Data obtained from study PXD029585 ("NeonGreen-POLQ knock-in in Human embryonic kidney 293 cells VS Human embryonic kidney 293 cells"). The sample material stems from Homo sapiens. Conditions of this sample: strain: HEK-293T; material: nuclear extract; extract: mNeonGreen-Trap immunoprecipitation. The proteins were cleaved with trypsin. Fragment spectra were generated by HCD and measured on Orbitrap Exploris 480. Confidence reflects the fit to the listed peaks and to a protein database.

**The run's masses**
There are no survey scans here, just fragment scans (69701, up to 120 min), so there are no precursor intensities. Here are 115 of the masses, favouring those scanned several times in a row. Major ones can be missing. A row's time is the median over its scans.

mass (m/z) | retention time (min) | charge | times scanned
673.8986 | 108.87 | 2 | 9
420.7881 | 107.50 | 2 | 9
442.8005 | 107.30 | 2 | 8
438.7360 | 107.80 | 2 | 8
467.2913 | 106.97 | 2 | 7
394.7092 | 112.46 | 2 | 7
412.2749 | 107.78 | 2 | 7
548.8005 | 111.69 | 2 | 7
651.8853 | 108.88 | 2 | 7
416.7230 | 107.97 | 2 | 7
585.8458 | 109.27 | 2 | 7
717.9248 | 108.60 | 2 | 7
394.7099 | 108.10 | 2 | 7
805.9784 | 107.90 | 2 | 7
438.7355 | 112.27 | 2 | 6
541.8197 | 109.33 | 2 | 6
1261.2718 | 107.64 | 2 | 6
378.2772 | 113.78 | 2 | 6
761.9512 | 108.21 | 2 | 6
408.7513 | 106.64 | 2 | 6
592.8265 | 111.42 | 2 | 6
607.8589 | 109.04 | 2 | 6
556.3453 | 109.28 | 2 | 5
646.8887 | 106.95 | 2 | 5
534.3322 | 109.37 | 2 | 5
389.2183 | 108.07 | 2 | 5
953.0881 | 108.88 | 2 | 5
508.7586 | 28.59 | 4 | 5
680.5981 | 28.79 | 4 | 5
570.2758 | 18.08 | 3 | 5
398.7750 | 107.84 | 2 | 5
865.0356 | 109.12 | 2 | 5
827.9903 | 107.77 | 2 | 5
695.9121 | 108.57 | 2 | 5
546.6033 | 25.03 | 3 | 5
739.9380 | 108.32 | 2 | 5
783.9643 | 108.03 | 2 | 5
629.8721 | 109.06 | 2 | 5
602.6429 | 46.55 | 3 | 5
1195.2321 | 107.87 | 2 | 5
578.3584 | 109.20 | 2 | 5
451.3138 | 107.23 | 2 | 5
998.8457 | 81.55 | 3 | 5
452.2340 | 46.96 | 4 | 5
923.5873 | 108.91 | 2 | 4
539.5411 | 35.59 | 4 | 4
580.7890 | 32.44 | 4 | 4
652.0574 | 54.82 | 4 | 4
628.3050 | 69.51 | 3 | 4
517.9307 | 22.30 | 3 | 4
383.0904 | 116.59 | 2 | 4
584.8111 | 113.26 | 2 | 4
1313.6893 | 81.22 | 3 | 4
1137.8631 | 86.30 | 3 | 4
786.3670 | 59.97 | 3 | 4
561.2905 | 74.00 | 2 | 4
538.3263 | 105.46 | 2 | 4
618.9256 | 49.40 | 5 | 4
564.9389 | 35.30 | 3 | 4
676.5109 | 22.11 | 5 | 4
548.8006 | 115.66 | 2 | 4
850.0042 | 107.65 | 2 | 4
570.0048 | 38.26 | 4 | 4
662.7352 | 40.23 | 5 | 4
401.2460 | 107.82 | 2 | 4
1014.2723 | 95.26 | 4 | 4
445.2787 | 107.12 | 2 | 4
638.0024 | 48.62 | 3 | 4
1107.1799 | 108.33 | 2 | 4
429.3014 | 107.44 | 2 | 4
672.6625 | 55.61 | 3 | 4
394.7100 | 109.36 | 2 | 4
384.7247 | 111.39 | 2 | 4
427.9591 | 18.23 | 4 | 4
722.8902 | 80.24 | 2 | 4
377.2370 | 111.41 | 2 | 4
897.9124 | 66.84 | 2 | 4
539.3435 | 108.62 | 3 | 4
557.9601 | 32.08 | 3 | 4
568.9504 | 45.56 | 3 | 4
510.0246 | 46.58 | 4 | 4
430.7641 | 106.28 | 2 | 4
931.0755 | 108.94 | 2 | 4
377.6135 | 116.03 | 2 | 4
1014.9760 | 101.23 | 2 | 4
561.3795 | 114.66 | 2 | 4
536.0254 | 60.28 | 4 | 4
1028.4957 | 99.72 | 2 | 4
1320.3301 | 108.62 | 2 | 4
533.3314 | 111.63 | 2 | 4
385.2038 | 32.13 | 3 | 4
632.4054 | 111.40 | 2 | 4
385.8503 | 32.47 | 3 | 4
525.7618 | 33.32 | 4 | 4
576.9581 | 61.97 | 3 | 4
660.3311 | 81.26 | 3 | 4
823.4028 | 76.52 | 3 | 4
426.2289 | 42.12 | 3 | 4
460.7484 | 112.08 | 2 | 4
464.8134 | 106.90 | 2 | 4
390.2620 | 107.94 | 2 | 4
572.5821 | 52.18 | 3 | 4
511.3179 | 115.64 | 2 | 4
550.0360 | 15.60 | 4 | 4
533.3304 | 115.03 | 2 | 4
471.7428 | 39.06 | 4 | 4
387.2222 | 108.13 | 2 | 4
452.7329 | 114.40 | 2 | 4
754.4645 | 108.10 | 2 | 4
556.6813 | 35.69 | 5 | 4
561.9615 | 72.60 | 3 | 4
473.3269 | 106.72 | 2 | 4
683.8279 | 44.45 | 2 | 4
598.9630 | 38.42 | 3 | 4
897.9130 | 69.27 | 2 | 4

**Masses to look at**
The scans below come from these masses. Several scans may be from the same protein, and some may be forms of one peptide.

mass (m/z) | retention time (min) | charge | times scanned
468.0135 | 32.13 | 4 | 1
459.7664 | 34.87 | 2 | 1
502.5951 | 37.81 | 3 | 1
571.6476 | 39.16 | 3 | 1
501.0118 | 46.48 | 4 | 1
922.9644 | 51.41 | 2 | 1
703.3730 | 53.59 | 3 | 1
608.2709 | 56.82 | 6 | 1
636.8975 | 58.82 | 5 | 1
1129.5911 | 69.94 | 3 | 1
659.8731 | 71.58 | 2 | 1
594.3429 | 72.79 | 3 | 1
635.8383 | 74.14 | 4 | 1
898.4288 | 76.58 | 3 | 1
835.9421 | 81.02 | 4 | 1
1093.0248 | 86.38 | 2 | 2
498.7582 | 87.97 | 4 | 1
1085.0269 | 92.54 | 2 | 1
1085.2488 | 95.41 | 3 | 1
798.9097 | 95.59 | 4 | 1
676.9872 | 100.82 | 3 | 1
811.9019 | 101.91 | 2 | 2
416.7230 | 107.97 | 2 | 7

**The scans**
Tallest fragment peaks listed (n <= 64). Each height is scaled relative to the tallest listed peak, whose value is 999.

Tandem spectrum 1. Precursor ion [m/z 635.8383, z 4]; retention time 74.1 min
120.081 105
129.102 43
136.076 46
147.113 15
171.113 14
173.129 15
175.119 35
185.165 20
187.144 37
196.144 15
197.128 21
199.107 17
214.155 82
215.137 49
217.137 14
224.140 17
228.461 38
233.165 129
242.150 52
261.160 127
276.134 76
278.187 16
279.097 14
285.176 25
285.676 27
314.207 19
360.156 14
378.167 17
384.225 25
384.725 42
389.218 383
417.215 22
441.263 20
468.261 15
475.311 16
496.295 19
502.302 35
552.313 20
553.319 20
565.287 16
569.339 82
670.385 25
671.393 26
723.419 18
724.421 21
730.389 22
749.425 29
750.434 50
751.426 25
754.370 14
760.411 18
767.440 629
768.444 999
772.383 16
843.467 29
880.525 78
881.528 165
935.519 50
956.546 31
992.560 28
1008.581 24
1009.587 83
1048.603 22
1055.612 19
Peak labels:
y1	147.113
y8	935.519
y8++	468.261
y9	1048.603
b7	772.383
y1-H2O	129.102
b7-H2O	754.370
imm. F	120.081
imm. Y	136.076
Best match: LKGEENTVMIDYVLPDFSTIKK [60%]
From: Actin-related protein 6 (ACTR6, Q9GZN1), if the peptide is right
Apparently also in the isolation window: LFQLPTPPLSR, charge 2, m/z 634.87; its peaks: y1 175.119, b2 261.160, b3 389.218, b4 502.302, y5 569.339, y6 670.385, y7 767.440, y8 880.525, y9 1008.581

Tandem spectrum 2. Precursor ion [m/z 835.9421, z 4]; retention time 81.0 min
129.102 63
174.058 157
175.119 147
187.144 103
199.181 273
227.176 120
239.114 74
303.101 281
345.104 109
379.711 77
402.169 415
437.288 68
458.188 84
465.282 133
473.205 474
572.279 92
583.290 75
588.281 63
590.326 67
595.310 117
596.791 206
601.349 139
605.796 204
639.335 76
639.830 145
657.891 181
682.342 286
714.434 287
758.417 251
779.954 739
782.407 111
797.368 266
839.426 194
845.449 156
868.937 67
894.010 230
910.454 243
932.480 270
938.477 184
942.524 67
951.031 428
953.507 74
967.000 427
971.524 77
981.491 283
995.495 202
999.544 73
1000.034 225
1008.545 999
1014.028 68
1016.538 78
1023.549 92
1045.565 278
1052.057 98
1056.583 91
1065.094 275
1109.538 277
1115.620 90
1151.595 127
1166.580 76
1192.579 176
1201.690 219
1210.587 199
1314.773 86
Peak labels: nothing assigned
Best match: no reliable match

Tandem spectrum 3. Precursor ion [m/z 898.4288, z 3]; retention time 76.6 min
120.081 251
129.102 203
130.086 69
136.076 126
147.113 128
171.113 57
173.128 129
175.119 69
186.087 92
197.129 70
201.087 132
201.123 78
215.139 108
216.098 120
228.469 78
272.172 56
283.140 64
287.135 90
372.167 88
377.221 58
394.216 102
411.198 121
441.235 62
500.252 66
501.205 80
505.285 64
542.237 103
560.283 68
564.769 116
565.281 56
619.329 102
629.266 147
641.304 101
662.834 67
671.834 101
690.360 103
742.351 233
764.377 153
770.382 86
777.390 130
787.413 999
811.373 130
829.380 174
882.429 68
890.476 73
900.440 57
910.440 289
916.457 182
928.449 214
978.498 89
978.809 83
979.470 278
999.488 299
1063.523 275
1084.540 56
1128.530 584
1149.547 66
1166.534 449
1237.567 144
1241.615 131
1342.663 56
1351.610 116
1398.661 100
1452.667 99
Peak labels:
y1	147.113
y3	377.221
y4	505.285
y5	619.329
y6	690.360
y7	787.413
y8	916.457
y9	1063.523
y10	1166.534
y11	1237.567
y12	1351.610
y13	1452.667
b3	372.167
b4	501.205
b5	629.266
b6	742.351
b7	829.380
b8	928.449
b9	999.488
b9++	500.252
b10	1128.530
b10++	564.769
b11	1241.615
b12	1342.663
b12++	671.834
b14++	764.377
y1-H2O	129.102
y1-NH3	130.086
y7-NH3	770.382
b7-H2O	811.373
b8-H2O	910.440
b12-H2O++	662.834
int. VA	171.113
int. LS-CO	173.128
int. NA	186.087
int. IT-H2O	197.129
int. AE	201.087
int. LS	201.123
int. IT	215.139
int. TN	216.098
int. PAN	283.140
int. TNA	287.135
int. PANQ	411.198
int. PANQM	542.237
int. PANQMV	641.304
imm. F	120.081
imm. Y	136.076
Best match: AYHEQLSVAEITNACFEPANQMVK [99%]
From: Tubulin alpha-1B chain (TUBA1B, P68363) (or a close relative)

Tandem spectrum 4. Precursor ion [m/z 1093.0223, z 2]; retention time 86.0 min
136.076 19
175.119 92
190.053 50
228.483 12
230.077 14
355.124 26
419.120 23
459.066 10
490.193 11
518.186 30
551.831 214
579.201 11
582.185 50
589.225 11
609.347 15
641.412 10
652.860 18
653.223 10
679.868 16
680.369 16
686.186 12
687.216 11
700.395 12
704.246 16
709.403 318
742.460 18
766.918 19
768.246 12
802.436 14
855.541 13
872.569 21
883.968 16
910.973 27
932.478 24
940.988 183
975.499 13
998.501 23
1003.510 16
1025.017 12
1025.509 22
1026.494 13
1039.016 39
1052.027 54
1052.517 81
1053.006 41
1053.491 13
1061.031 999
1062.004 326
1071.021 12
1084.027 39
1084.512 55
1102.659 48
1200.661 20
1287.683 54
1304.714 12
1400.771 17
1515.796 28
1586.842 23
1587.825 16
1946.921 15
Peak labels:
y1	175.119
y7	872.569
y9	1102.659
y9++	551.831
y10++	609.347
y11	1304.714
y11++	652.860
y12++	709.403
y13++	766.918
y14++	802.436
y15++	883.968
y16++	940.988
y17++	998.501
b1	190.053
b3	419.120
b4	582.185
b5	653.223
b6	768.246
y5-NH3	641.412
y6-NH3	742.460
y7-NH3	855.541
y10-NH3	1200.661
y11-NH3	1287.683
y12-NH3	1400.771
y12-H2O++	700.395
y13-NH3	1515.796
y14-NH3	1586.842
y16-NH3++	932.478
b3-CH4SO	355.124
b4-CH4SO	518.186
b5-CH4SO	589.225
b17-CH4SO	1946.921
precursor-CH4SO++	1061.031
precursor-H2O++	1084.027
precursor-NH3++	1084.512
int. DN	230.077
imm. Y	136.076
Best match: [Acetyl]-M[Oxidation]DNYADLSDTELTTLLRR [99%]
From: Emerin (EMD, P50402)

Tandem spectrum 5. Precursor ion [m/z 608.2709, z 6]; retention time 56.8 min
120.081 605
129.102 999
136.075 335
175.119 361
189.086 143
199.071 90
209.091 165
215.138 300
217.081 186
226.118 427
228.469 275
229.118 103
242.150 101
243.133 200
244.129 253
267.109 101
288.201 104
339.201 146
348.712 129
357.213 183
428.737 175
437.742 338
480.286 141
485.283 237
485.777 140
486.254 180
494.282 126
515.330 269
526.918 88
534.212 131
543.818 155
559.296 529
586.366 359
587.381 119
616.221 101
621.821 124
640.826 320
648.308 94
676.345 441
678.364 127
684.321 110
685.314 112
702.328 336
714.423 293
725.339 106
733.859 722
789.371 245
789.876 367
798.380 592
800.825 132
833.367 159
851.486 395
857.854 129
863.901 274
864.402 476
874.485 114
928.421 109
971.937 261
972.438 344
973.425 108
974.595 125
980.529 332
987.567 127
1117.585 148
Peak labels:
y1	175.119
y24+++	928.421
b13++	702.328
b2-NH3	199.071
imm. F	120.081
Best match: QSVTSFPDADAFHHQVHDDDLLSSSEEECKDR [55%]
From: Emerin (EMD, P50402), if the peptide is right

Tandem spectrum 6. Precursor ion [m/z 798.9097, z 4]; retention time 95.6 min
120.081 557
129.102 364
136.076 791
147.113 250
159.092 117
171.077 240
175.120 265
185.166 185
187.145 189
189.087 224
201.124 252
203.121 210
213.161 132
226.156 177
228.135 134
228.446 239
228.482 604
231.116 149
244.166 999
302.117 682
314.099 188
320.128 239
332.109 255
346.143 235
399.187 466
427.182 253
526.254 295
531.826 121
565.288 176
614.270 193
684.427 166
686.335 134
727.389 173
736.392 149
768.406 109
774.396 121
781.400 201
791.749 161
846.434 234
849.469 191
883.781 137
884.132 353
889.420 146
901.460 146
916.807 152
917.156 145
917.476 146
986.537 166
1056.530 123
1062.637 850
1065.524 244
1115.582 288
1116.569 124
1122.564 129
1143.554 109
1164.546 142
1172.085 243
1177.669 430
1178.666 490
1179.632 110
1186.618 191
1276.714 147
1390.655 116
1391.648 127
Peak labels:
y1	147.113
y2	244.166
y6	736.392
y7	849.469
y8	986.537
y9	1115.582
y10	1186.618
y21+++	791.749
y23+++	883.781
y24+++	916.807
b3	332.109
y1-H2O	129.102
y2-H2O	226.156
b3-H2O	314.099
b4-H2O	427.182
b5-H2O	526.254
a2	189.087
imm. Y	136.076
Best match: ESDIVLYALDRDPTAYALAEHLSELYPK [90%]
From: 12S rRNA N(4)-cytidine methyltransferase METTL15 (METTL15, A6NJ78) (or a close relative)

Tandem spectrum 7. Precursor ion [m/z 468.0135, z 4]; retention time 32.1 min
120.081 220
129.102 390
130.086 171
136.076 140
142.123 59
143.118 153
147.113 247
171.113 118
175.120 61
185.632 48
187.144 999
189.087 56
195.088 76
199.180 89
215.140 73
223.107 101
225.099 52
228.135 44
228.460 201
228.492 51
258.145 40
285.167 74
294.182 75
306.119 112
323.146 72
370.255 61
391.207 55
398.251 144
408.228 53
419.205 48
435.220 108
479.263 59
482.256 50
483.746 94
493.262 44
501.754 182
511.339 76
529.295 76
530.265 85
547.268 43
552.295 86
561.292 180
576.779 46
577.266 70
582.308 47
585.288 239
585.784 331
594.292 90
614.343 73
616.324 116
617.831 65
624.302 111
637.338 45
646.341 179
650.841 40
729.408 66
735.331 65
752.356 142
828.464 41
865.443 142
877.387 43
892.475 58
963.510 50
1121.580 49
Peak labels:
y1	147.113
b2	285.167
b3	398.251
b4	511.339
y1-H2O	129.102
y1-NH3	130.086
y2-NH3	258.145
a3	370.255
imm. F	120.081
Best match: RQIILSHFEDKQVQK [90%]
From: Bifunctional 3'-5' exonuclease/ATP-dependent helicase WRN (WRN, Q14191)

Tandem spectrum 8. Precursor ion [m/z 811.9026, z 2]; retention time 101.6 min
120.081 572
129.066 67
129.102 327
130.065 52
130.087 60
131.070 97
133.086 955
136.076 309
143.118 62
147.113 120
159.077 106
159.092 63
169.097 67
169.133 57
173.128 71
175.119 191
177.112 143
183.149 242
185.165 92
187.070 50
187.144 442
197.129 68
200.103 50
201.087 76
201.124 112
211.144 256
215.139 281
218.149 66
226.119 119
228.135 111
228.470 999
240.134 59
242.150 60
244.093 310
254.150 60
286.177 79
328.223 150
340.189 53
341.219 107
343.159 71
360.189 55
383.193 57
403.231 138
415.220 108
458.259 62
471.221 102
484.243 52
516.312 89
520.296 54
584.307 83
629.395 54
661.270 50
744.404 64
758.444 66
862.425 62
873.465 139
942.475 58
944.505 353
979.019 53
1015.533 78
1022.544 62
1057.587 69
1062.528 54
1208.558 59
Peak labels: nothing assigned
Best match: unidentified

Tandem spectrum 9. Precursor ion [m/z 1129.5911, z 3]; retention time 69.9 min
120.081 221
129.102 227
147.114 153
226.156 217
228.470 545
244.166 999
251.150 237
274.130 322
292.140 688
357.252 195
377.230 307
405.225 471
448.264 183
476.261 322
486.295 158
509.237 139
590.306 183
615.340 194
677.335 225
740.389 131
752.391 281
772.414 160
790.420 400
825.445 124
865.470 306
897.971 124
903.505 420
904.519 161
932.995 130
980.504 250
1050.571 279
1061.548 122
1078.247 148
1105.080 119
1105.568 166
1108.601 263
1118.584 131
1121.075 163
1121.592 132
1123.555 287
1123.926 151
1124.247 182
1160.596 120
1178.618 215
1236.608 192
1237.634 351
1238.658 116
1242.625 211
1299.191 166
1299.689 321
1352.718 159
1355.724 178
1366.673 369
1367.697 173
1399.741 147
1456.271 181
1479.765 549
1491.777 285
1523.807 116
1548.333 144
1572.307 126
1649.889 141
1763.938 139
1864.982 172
Peak labels:
y1	147.114
y2	244.166
y3	357.252
y4	486.295
y5	615.340
y6	752.391
y7	865.470
y8	980.504
y9	1108.601
y10	1237.634
y11	1366.673
y12	1479.765
y12++	740.389
y14	1649.889
y14++	825.445
y15	1763.938
y16	1864.982
y16++	932.995
y19++	1061.548
y20++	1105.080
y22++	1242.625
y23++	1299.191
y24++	1355.724
y26++	1456.271
y27++	1491.777
y28++	1548.333
b3	292.140
b4	405.225
b5	476.261
b6	590.306
b7	677.335
b8	790.420
b9	903.505
b10	1050.571
b11	1178.618
b13	1352.718
b18++	897.971
b29++	1572.307
y1-H2O	129.102
y2-H2O	226.156
y21-NH3++	1160.596
b3-H2O	274.130
b8-H2O	772.414
a4	377.230
a5	448.264
precursor-NH3+++	1123.926
int. HL	251.150
int. IHEE	509.237
imm. F	120.081
y23++ 13C	1299.689
Best match: GPHLANSILFQSSGLTNGIIEEKDIHEELPK [99%]
From: Guanine nucleotide-binding protein-like 3 (GNL3, Q9BVP2)

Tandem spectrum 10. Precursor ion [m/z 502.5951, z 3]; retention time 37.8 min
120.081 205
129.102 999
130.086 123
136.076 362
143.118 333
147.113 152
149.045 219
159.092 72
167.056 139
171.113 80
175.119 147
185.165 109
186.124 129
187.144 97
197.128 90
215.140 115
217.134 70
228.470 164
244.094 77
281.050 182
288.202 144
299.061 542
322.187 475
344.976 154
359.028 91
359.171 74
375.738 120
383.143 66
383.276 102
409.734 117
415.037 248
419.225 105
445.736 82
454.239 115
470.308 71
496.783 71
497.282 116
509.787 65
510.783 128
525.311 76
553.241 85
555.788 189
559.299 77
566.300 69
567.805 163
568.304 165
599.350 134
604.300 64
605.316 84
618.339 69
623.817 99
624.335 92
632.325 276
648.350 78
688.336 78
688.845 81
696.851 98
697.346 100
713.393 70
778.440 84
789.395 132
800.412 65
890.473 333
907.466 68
Peak labels: nothing assigned
Best match: unidentified

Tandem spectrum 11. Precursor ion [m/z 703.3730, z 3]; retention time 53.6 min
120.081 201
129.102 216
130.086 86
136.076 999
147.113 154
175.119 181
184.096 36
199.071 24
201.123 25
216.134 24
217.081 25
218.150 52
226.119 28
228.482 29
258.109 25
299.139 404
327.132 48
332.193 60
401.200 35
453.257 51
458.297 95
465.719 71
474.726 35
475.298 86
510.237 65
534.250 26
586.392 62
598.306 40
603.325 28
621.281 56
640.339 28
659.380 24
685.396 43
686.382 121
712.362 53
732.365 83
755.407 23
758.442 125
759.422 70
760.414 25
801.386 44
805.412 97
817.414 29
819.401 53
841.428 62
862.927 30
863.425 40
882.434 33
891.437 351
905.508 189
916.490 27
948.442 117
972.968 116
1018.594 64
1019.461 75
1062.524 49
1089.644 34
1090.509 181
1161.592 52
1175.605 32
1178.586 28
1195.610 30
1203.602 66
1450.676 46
Peak labels:
y1	147.113
y4	458.297
y5	586.392
y7	758.442
y8	905.508
y8++	453.257
y9	1018.594
b5	603.325
b6	732.365
b7	819.401
b8	948.442
b8++	474.726
b9++	510.237
b10	1090.509
b11	1203.602
y1-H2O	129.102
y1-NH3	130.086
b7-H2O	801.386
b7-H2O++	401.200
b8-H2O++	465.719
a10	1062.524
a11	1175.605
imm. F	120.081
Best match: RFPTTESEAALFGDKPTIK [99%]
From: DEP domain-containing protein 1A (DEPDC1, Q5TB30)

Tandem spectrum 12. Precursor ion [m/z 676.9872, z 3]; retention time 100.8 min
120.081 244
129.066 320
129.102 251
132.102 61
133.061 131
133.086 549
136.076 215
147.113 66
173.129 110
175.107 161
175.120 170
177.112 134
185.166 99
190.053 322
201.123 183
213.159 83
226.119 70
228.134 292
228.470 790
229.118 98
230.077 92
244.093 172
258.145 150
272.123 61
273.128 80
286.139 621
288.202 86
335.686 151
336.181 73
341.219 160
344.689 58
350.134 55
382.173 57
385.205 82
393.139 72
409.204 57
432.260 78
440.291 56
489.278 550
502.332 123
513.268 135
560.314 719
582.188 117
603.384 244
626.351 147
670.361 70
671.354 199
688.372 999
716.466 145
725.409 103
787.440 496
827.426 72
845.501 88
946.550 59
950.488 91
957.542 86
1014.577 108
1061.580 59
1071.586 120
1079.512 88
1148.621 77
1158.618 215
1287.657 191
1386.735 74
Relative to scan 4, the neutral mass is about 156.09 Da lighter. Recurring here: scan 4's b1, b4 and y1. Moved by the same mass: that scan's y7 to 716.466 (y6 here), y9 to 946.550 (y8 here), y11 to 1148.621 (y10 here).
Peak labels:
y1	175.120
y2	288.202
y4	502.332
y5	603.384
y6	716.466
y7	845.501
y8	946.550
y9	1061.580
y10	1148.621
b1	190.053
b4	582.188
imm. Y	136.076
Best match: [Acetyl]-M[Oxidation]DNYADLSDTELTTLLR [90%]
From: Emerin (EMD, P50402)

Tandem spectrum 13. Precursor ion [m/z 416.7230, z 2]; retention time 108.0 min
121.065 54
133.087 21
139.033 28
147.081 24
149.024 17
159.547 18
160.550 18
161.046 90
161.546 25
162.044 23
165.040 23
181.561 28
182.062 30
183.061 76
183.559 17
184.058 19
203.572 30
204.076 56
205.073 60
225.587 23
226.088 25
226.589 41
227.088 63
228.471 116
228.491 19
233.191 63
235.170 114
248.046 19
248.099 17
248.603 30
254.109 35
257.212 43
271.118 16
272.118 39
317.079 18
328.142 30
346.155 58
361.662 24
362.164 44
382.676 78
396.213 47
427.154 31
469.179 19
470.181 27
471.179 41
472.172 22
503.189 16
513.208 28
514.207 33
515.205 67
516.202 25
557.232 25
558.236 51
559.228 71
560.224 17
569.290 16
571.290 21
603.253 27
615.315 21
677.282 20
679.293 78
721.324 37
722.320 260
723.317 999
Peak labels: nothing assigned
Best match: unidentified

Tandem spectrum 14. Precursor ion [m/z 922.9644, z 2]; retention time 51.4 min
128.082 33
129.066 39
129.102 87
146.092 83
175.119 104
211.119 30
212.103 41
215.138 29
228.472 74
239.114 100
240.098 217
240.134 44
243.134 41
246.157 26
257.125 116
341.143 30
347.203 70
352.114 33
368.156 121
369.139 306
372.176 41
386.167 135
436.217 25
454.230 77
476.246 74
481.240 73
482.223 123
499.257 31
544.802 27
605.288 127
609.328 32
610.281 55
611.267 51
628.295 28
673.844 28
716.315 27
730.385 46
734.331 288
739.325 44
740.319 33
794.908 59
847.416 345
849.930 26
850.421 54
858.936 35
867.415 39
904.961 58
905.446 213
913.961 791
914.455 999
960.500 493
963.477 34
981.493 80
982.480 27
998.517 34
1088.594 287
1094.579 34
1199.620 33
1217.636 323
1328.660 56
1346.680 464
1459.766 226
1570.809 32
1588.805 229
Peak labels:
y1	175.119
y2	246.157
y3	347.203
y4	476.246
y5	605.288
y6	734.331
y7	847.416
y8	960.500
y9	1088.594
y9++	544.802
y10	1217.636
y10++	609.328
y11	1346.680
y11++	673.844
y12	1459.766
y12++	730.385
y13	1588.805
y13++	794.908
y14++	858.936
b2	257.125
b3	386.167
b4	499.257
b5	628.295
b8	998.517
y6-H2O	716.315
y10-H2O	1199.620
y11-H2O	1328.660
y13-H2O	1570.809
y14-H2O++	849.930
y14-NH3++	850.421
b2-H2O	239.114
b2-NH3	240.098
b3-H2O	368.156
b3-NH3	369.139
b4-H2O	481.240
b4-NH3	482.223
b5-H2O	610.281
b5-NH3	611.267
b6-H2O	739.325
b7-H2O	867.415
b8-NH3	981.493
b9-NH3	1094.579
precursor-H2O++	913.961
precursor-NH3++	914.455
int. EI-CO	215.138
int. EI	243.134
int. EIE	372.176
Best match: QQEIEEKLIEEETAR [99%]
From: Arginine and glutamate-rich protein 1 (ARGLU1, Q9NWB6)

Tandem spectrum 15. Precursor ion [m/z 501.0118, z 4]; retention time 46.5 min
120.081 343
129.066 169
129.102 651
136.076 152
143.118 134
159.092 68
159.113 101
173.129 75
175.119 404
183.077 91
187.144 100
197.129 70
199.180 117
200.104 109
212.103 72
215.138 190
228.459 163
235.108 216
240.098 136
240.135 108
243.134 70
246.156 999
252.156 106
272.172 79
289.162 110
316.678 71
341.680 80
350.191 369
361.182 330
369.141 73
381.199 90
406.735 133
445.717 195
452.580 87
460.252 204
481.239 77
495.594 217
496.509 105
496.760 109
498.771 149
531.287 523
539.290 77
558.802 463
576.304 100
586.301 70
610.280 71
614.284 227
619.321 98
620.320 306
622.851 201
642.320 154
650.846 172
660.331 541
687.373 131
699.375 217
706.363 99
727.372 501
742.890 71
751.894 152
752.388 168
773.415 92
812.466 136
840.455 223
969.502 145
Against scan 14, the neutral mass is about 156.10 Da heavier. Shared peaks include that scan's y1. Moved by the same mass, divided by the ion's charge: scan 14's y9++ to 622.851 (y10++ here), y10++ to 687.373 (y11++ here), y11++ to 751.894 (y12++ here).
Peak labels:
y1	175.119
y4++	252.156
y5++	316.678
y6++	381.199
y7++	445.717
y9++	558.802
y10++	622.851
y11++	687.373
y12++	751.894
y13+++	539.290
y12-H2O++	742.890
b2-NH3	240.098
b3-NH3	369.141
b4-H2O	481.239
b5-H2O	610.280
precursor-H2O++++	496.509
precursor-NH3++++	496.760
Best match: QQEIEEKLIEEETARR [99%]
From: Arginine and glutamate-rich protein 1 (ARGLU1, Q9NWB6)
Apparently also in the isolation window: AQERELLEAVDAR, charge 3, m/z 500.60; its peaks: b2 200.104, y2 246.156, y3 361.182, y4 460.252, y5 531.287, b5 614.284, y6 660.331, b6 727.372, y7 773.415, b7 840.455, b8 969.502

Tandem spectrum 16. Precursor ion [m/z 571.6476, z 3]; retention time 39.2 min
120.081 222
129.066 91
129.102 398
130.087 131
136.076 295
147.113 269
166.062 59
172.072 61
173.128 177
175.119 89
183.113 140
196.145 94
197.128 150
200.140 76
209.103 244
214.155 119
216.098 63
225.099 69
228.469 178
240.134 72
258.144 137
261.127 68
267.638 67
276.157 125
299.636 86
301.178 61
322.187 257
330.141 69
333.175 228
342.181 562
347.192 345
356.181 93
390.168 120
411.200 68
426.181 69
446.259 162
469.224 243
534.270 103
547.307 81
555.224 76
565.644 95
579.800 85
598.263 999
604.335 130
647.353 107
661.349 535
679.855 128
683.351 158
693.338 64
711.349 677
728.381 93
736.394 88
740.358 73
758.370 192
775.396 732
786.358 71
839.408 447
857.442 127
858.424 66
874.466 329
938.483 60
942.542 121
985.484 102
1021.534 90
Peak labels:
y1	147.113
y7	874.466
y8	1021.534
y9++	579.800
y11++	679.855
y12++	736.394
y1-H2O	129.102
y1-NH3	130.087
y2-NH3	258.144
y7-NH3	857.442
b11-H2O++	661.349
b13-NH3++	775.396
a2	214.155
precursor-H2O+++	565.644
imm. F	120.081
Best match: QIILSHFEDKQVQK [90%]
From: Bifunctional 3'-5' exonuclease/ATP-dependent helicase WRN (WRN, Q14191)
Apparently also in the isolation window: AHLM[Oxidation]EIQVNGGTVAEK, charge 3, m/z 571.63; its peaks: b2 209.103, y2 276.157, b3 322.187, y3 347.192, y4 446.259, b4 469.224, y5 547.307, b5 598.263, y6 604.335, b6 711.349, b7 839.408, b8 938.483

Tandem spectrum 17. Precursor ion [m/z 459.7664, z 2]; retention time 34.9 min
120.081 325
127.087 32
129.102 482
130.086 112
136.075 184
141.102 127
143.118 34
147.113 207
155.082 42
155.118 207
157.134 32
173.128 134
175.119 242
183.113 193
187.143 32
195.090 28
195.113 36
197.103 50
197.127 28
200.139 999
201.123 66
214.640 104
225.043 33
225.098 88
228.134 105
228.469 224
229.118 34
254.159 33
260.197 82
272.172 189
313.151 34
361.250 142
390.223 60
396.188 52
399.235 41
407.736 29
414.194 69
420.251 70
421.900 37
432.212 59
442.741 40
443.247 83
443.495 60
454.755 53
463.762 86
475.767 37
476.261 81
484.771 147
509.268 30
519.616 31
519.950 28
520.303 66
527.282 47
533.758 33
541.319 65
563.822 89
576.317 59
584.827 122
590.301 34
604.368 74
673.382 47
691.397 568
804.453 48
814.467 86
Peak labels:
y1	147.113
y2	260.197
y6	604.368
y7	691.397
b2	228.134
y1-H2O	129.102
y1-NH3	130.086
y7-H2O	673.382
a2	200.139
Best match: NISGSVTLK [80%]
From: Protein PALS2 (PALS2, Q9NZW5), if the peptide is right

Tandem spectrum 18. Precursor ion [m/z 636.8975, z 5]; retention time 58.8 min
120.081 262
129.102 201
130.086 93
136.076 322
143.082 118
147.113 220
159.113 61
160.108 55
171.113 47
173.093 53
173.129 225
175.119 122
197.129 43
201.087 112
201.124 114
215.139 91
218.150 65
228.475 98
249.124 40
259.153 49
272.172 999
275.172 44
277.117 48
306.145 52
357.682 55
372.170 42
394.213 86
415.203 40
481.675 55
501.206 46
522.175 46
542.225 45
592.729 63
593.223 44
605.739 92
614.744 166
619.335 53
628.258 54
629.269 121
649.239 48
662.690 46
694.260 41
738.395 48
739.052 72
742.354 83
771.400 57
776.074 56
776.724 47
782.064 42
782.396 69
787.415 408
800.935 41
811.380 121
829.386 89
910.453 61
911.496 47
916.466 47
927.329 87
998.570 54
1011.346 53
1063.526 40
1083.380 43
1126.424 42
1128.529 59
Relative to scan 3, this peptide measures about 487.19 Da heavier. Shared peaks include that scan's b3, b4, b5, b6, b7 and b10.
Peak labels:
y1	175.119
y2	272.172
b3	372.170
b4	501.206
b5	629.269
b6	742.354
b7	829.386
b10	1128.529
b7-H2O	811.380
imm. F	120.081
imm. Y	136.076
Best match: AYHEQLSVAEITNACFEPANQM[Oxidation]VKCDPR [90%]
From: Tubulin alpha-1B chain (TUBA1B, P68363) (or a close relative)

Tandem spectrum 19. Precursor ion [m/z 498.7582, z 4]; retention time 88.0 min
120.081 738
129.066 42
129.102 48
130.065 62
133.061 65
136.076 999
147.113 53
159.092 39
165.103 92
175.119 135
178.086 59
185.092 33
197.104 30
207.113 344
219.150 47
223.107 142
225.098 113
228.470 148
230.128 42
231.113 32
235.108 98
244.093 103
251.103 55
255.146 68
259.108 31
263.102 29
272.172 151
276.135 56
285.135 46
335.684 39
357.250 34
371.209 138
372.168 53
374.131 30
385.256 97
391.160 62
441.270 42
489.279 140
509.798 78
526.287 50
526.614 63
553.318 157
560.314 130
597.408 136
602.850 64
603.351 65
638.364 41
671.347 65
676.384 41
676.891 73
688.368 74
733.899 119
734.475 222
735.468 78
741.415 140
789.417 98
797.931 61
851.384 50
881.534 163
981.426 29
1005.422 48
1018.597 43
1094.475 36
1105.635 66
Peak labels:
y1	175.119
y2	272.172
y3	385.256
y5	597.408
y6	734.475
y7	881.534
y7++	441.270
y8	1018.597
y8++	509.798
y9	1105.635
y9++	553.318
y10++	602.850
y11++	676.384
y12++	733.899
y13++	797.931
b2	251.103
y2-NH3	255.146
y13-NH3++	789.417
a2	223.107
int. SH-CO	197.104
int. SF-CO	207.113
int. SH	225.098
int. SF	235.108
int. QD	244.093
int. DF	263.102
int. FQ	276.135
int. HF	285.135
int. SHF	372.168
int. FQD	391.160
imm. F	120.081
imm. Y	136.076
y10++ 13C	603.351
Best match: YSFQDFVSHFHVLLPR [99%]
From: Unconventional myosin-IXa (MYO9A, B2RTY4)

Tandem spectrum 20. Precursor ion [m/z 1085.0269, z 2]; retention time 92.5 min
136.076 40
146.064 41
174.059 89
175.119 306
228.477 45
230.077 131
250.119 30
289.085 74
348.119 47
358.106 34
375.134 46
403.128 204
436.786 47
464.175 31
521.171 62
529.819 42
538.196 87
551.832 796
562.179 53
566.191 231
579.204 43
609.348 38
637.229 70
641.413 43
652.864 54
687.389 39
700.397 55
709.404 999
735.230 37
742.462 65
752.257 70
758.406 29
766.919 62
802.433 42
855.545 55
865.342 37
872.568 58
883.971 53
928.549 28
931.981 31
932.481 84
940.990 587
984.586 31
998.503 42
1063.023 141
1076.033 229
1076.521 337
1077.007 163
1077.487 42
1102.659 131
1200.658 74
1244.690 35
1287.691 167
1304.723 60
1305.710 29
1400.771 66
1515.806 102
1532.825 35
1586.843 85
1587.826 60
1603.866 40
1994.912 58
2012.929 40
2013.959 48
Against scan 4, the neutral mass is about 15.99 Da lighter. The peaks in common include scan 4's y11, y11++, y12++, y13++, y14++, y15++, y16++ and y17++. Shifted by that mass: scan 4's b1 to 174.059, b3 to 403.128, b4 to 566.191, b5 to 637.229, b6 to 752.257.
Peak labels:
y1	175.119
y7	872.568
y9	1102.659
y9++	551.832
y10++	609.348
y11	1304.723
y11++	652.864
y12++	709.404
y13	1532.825
y13++	766.919
y14	1603.866
y14++	802.433
y15++	883.971
y16++	940.990
y17++	998.503
b1	174.059
b2	289.085
b3	403.128
b4	566.191
b5	637.229
b6	752.257
b7	865.342
y5-NH3	641.413
y6-NH3	742.462
y7-NH3	855.545
y8-NH3	984.586
y10-NH3	1200.658
y11-NH3	1287.691
y12-NH3	1400.771
y12-H2O++	700.397
y13-NH3	1515.806
y13-NH3++	758.406
y14-NH3	1586.843
y16-H2O++	931.981
y16-NH3++	932.481
b6-NH3	735.230
a1	146.064
a3	375.134
a4	538.196
precursor-H2O++	1076.033
precursor-NH3++	1076.521
int. DN	230.077
int. DNYA	464.175
imm. Y	136.076
Best match: [Acetyl]-MDNYADLSDTELTTLLRR [99%]
From: Emerin (EMD, P50402)

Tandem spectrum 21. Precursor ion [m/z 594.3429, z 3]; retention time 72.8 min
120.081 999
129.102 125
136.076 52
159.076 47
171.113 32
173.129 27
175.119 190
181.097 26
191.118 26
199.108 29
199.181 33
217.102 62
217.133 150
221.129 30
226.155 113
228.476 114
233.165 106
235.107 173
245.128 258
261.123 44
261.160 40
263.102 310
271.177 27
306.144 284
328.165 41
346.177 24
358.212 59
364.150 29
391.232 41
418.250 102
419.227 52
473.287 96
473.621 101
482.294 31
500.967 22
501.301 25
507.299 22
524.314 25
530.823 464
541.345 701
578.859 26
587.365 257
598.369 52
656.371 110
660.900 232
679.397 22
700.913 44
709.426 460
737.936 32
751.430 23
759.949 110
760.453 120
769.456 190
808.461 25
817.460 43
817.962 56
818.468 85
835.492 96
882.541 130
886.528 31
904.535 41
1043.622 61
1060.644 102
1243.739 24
Peak labels: nothing assigned
Best match: no reliable match

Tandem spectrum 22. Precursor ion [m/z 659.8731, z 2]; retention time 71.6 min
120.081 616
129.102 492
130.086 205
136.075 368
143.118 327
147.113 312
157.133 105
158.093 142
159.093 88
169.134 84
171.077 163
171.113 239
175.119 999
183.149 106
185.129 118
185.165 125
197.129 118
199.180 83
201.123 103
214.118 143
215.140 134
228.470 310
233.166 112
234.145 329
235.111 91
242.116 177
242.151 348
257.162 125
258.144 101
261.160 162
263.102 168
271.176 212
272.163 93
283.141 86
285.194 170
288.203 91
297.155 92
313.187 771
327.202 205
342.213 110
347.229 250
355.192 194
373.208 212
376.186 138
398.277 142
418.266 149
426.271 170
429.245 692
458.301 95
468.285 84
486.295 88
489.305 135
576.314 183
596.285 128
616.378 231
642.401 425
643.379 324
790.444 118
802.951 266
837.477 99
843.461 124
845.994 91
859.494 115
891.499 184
Peak labels:
y1	147.113
y4	429.245
y5	576.314
y7	790.444
y8	891.499
b2	171.113
b3	258.144
y1-H2O	129.102
y1-NH3	130.086
y2-H2O	257.162
b4-H2O	297.155
a2	143.118
int. PGQ	283.141
int. GLTT	373.208
imm. F	120.081
Best match: GLSGLTTLFPGQK [99%]
From: RNA exonuclease 1 homolog (REXO1, Q8N1G1)

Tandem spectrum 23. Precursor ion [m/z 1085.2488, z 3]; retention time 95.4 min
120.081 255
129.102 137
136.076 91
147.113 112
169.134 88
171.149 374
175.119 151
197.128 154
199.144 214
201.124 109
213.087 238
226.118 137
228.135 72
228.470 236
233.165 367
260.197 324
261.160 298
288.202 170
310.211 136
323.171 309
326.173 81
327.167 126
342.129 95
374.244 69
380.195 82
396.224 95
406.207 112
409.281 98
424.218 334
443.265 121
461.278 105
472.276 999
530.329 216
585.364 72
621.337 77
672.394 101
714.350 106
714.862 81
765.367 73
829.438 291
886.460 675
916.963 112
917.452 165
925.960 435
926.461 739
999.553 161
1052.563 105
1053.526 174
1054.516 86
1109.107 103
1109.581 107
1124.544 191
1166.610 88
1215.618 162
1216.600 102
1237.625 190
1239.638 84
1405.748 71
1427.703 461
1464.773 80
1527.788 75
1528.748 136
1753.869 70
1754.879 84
Peak labels:
y1	147.113
y2	260.197
y4	472.276
y5	585.364
y6	672.394
b2	199.144
y1-H2O	129.102
a2	171.149
Best match: VVTSEALCGVPVLVLANKQDVETCLSIPDIK [60%]
From: ADP-ribosylation factor-related protein 1 (ARFRP1, Q13795), if the peptide is right

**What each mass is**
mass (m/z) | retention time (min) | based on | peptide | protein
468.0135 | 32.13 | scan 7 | RQIILSHFEDKQVQK | WRN
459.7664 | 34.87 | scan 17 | NISGSVTLK (uncertain) | PALS2, if the peptide is right
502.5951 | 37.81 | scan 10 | unassigned | -
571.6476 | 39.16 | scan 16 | QIILSHFEDKQVQK | WRN
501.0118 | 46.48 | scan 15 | QQEIEEKLIEEETARR | ARGLU1
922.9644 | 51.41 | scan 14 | QQEIEEKLIEEETAR | ARGLU1
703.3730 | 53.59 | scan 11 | RFPTTESEAALFGDKPTIK | DEPDC1
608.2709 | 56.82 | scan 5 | QSVTSFPDADAFHHQVHDDDLLSSSEEECKDR (uncertain) | EMD, if the peptide is right
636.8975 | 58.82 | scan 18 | AYHEQLSVAEITNACFEPANQM[Oxidation]VKCDPR | TUBA1B (or a close relative)
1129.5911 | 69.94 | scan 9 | GPHLANSILFQSSGLTNGIIEEKDIHEELPK | GNL3
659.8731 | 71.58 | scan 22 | GLSGLTTLFPGQK | REXO1
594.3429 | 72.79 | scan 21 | unassigned | -
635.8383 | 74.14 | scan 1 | LKGEENTVMIDYVLPDFSTIKK (uncertain) | ACTR6, if the peptide is right
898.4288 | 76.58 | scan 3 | AYHEQLSVAEITNACFEPANQMVK | TUBA1B (or a close relative)
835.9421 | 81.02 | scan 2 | unassigned | -
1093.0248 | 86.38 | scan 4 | [Acetyl]-M[Oxidation]DNYADLSDTELTTLLRR | EMD
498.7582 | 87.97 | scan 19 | YSFQDFVSHFHVLLPR | MYO9A
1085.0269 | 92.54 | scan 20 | [Acetyl]-MDNYADLSDTELTTLLRR | EMD
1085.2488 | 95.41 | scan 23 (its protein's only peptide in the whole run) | VVTSEALCGVPVLVLANKQDVETCLSIPDIK (uncertain) | ARFRP1, if the peptide is right (rests on one peptide)
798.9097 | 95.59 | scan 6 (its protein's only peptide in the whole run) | ESDIVLYALDRDPTAYALAEHLSELYPK | METTL15 (or a close relative) (rests on one peptide)
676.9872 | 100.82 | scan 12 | [Acetyl]-M[Oxidation]DNYADLSDTELTTLLR | EMD
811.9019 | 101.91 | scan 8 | unassigned | -
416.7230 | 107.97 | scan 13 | likely an ethoxylated polymer, one of a series 44.026 Da apart in neutral mass | -

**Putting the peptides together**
- Scans 3 and 18: 2 peptides of Tubulin alpha-1B chain (TUBA1B, P68363). These scans cover residues 281-308 of its 451 residues. Each could also come from a close relative.
- Scans 4, 12 and 20: 2 peptides of Emerin (EMD, P50402). These scans cover residues 1-18 of its 254 residues. Scan 5 may belong here too.
- Scans 7 and 16: 2 peptides of Bifunctional 3'-5' exonuclease/ATP-dependent helicase WRN (WRN, Q14191). These scans cover residues 910-924 of its 1432 residues.
- Scans 14 and 15: 2 peptides of Arginine and glutamate-rich protein 1 (ARGLU1, Q9NWB6). These scans cover residues 118-133 of its 273 residues.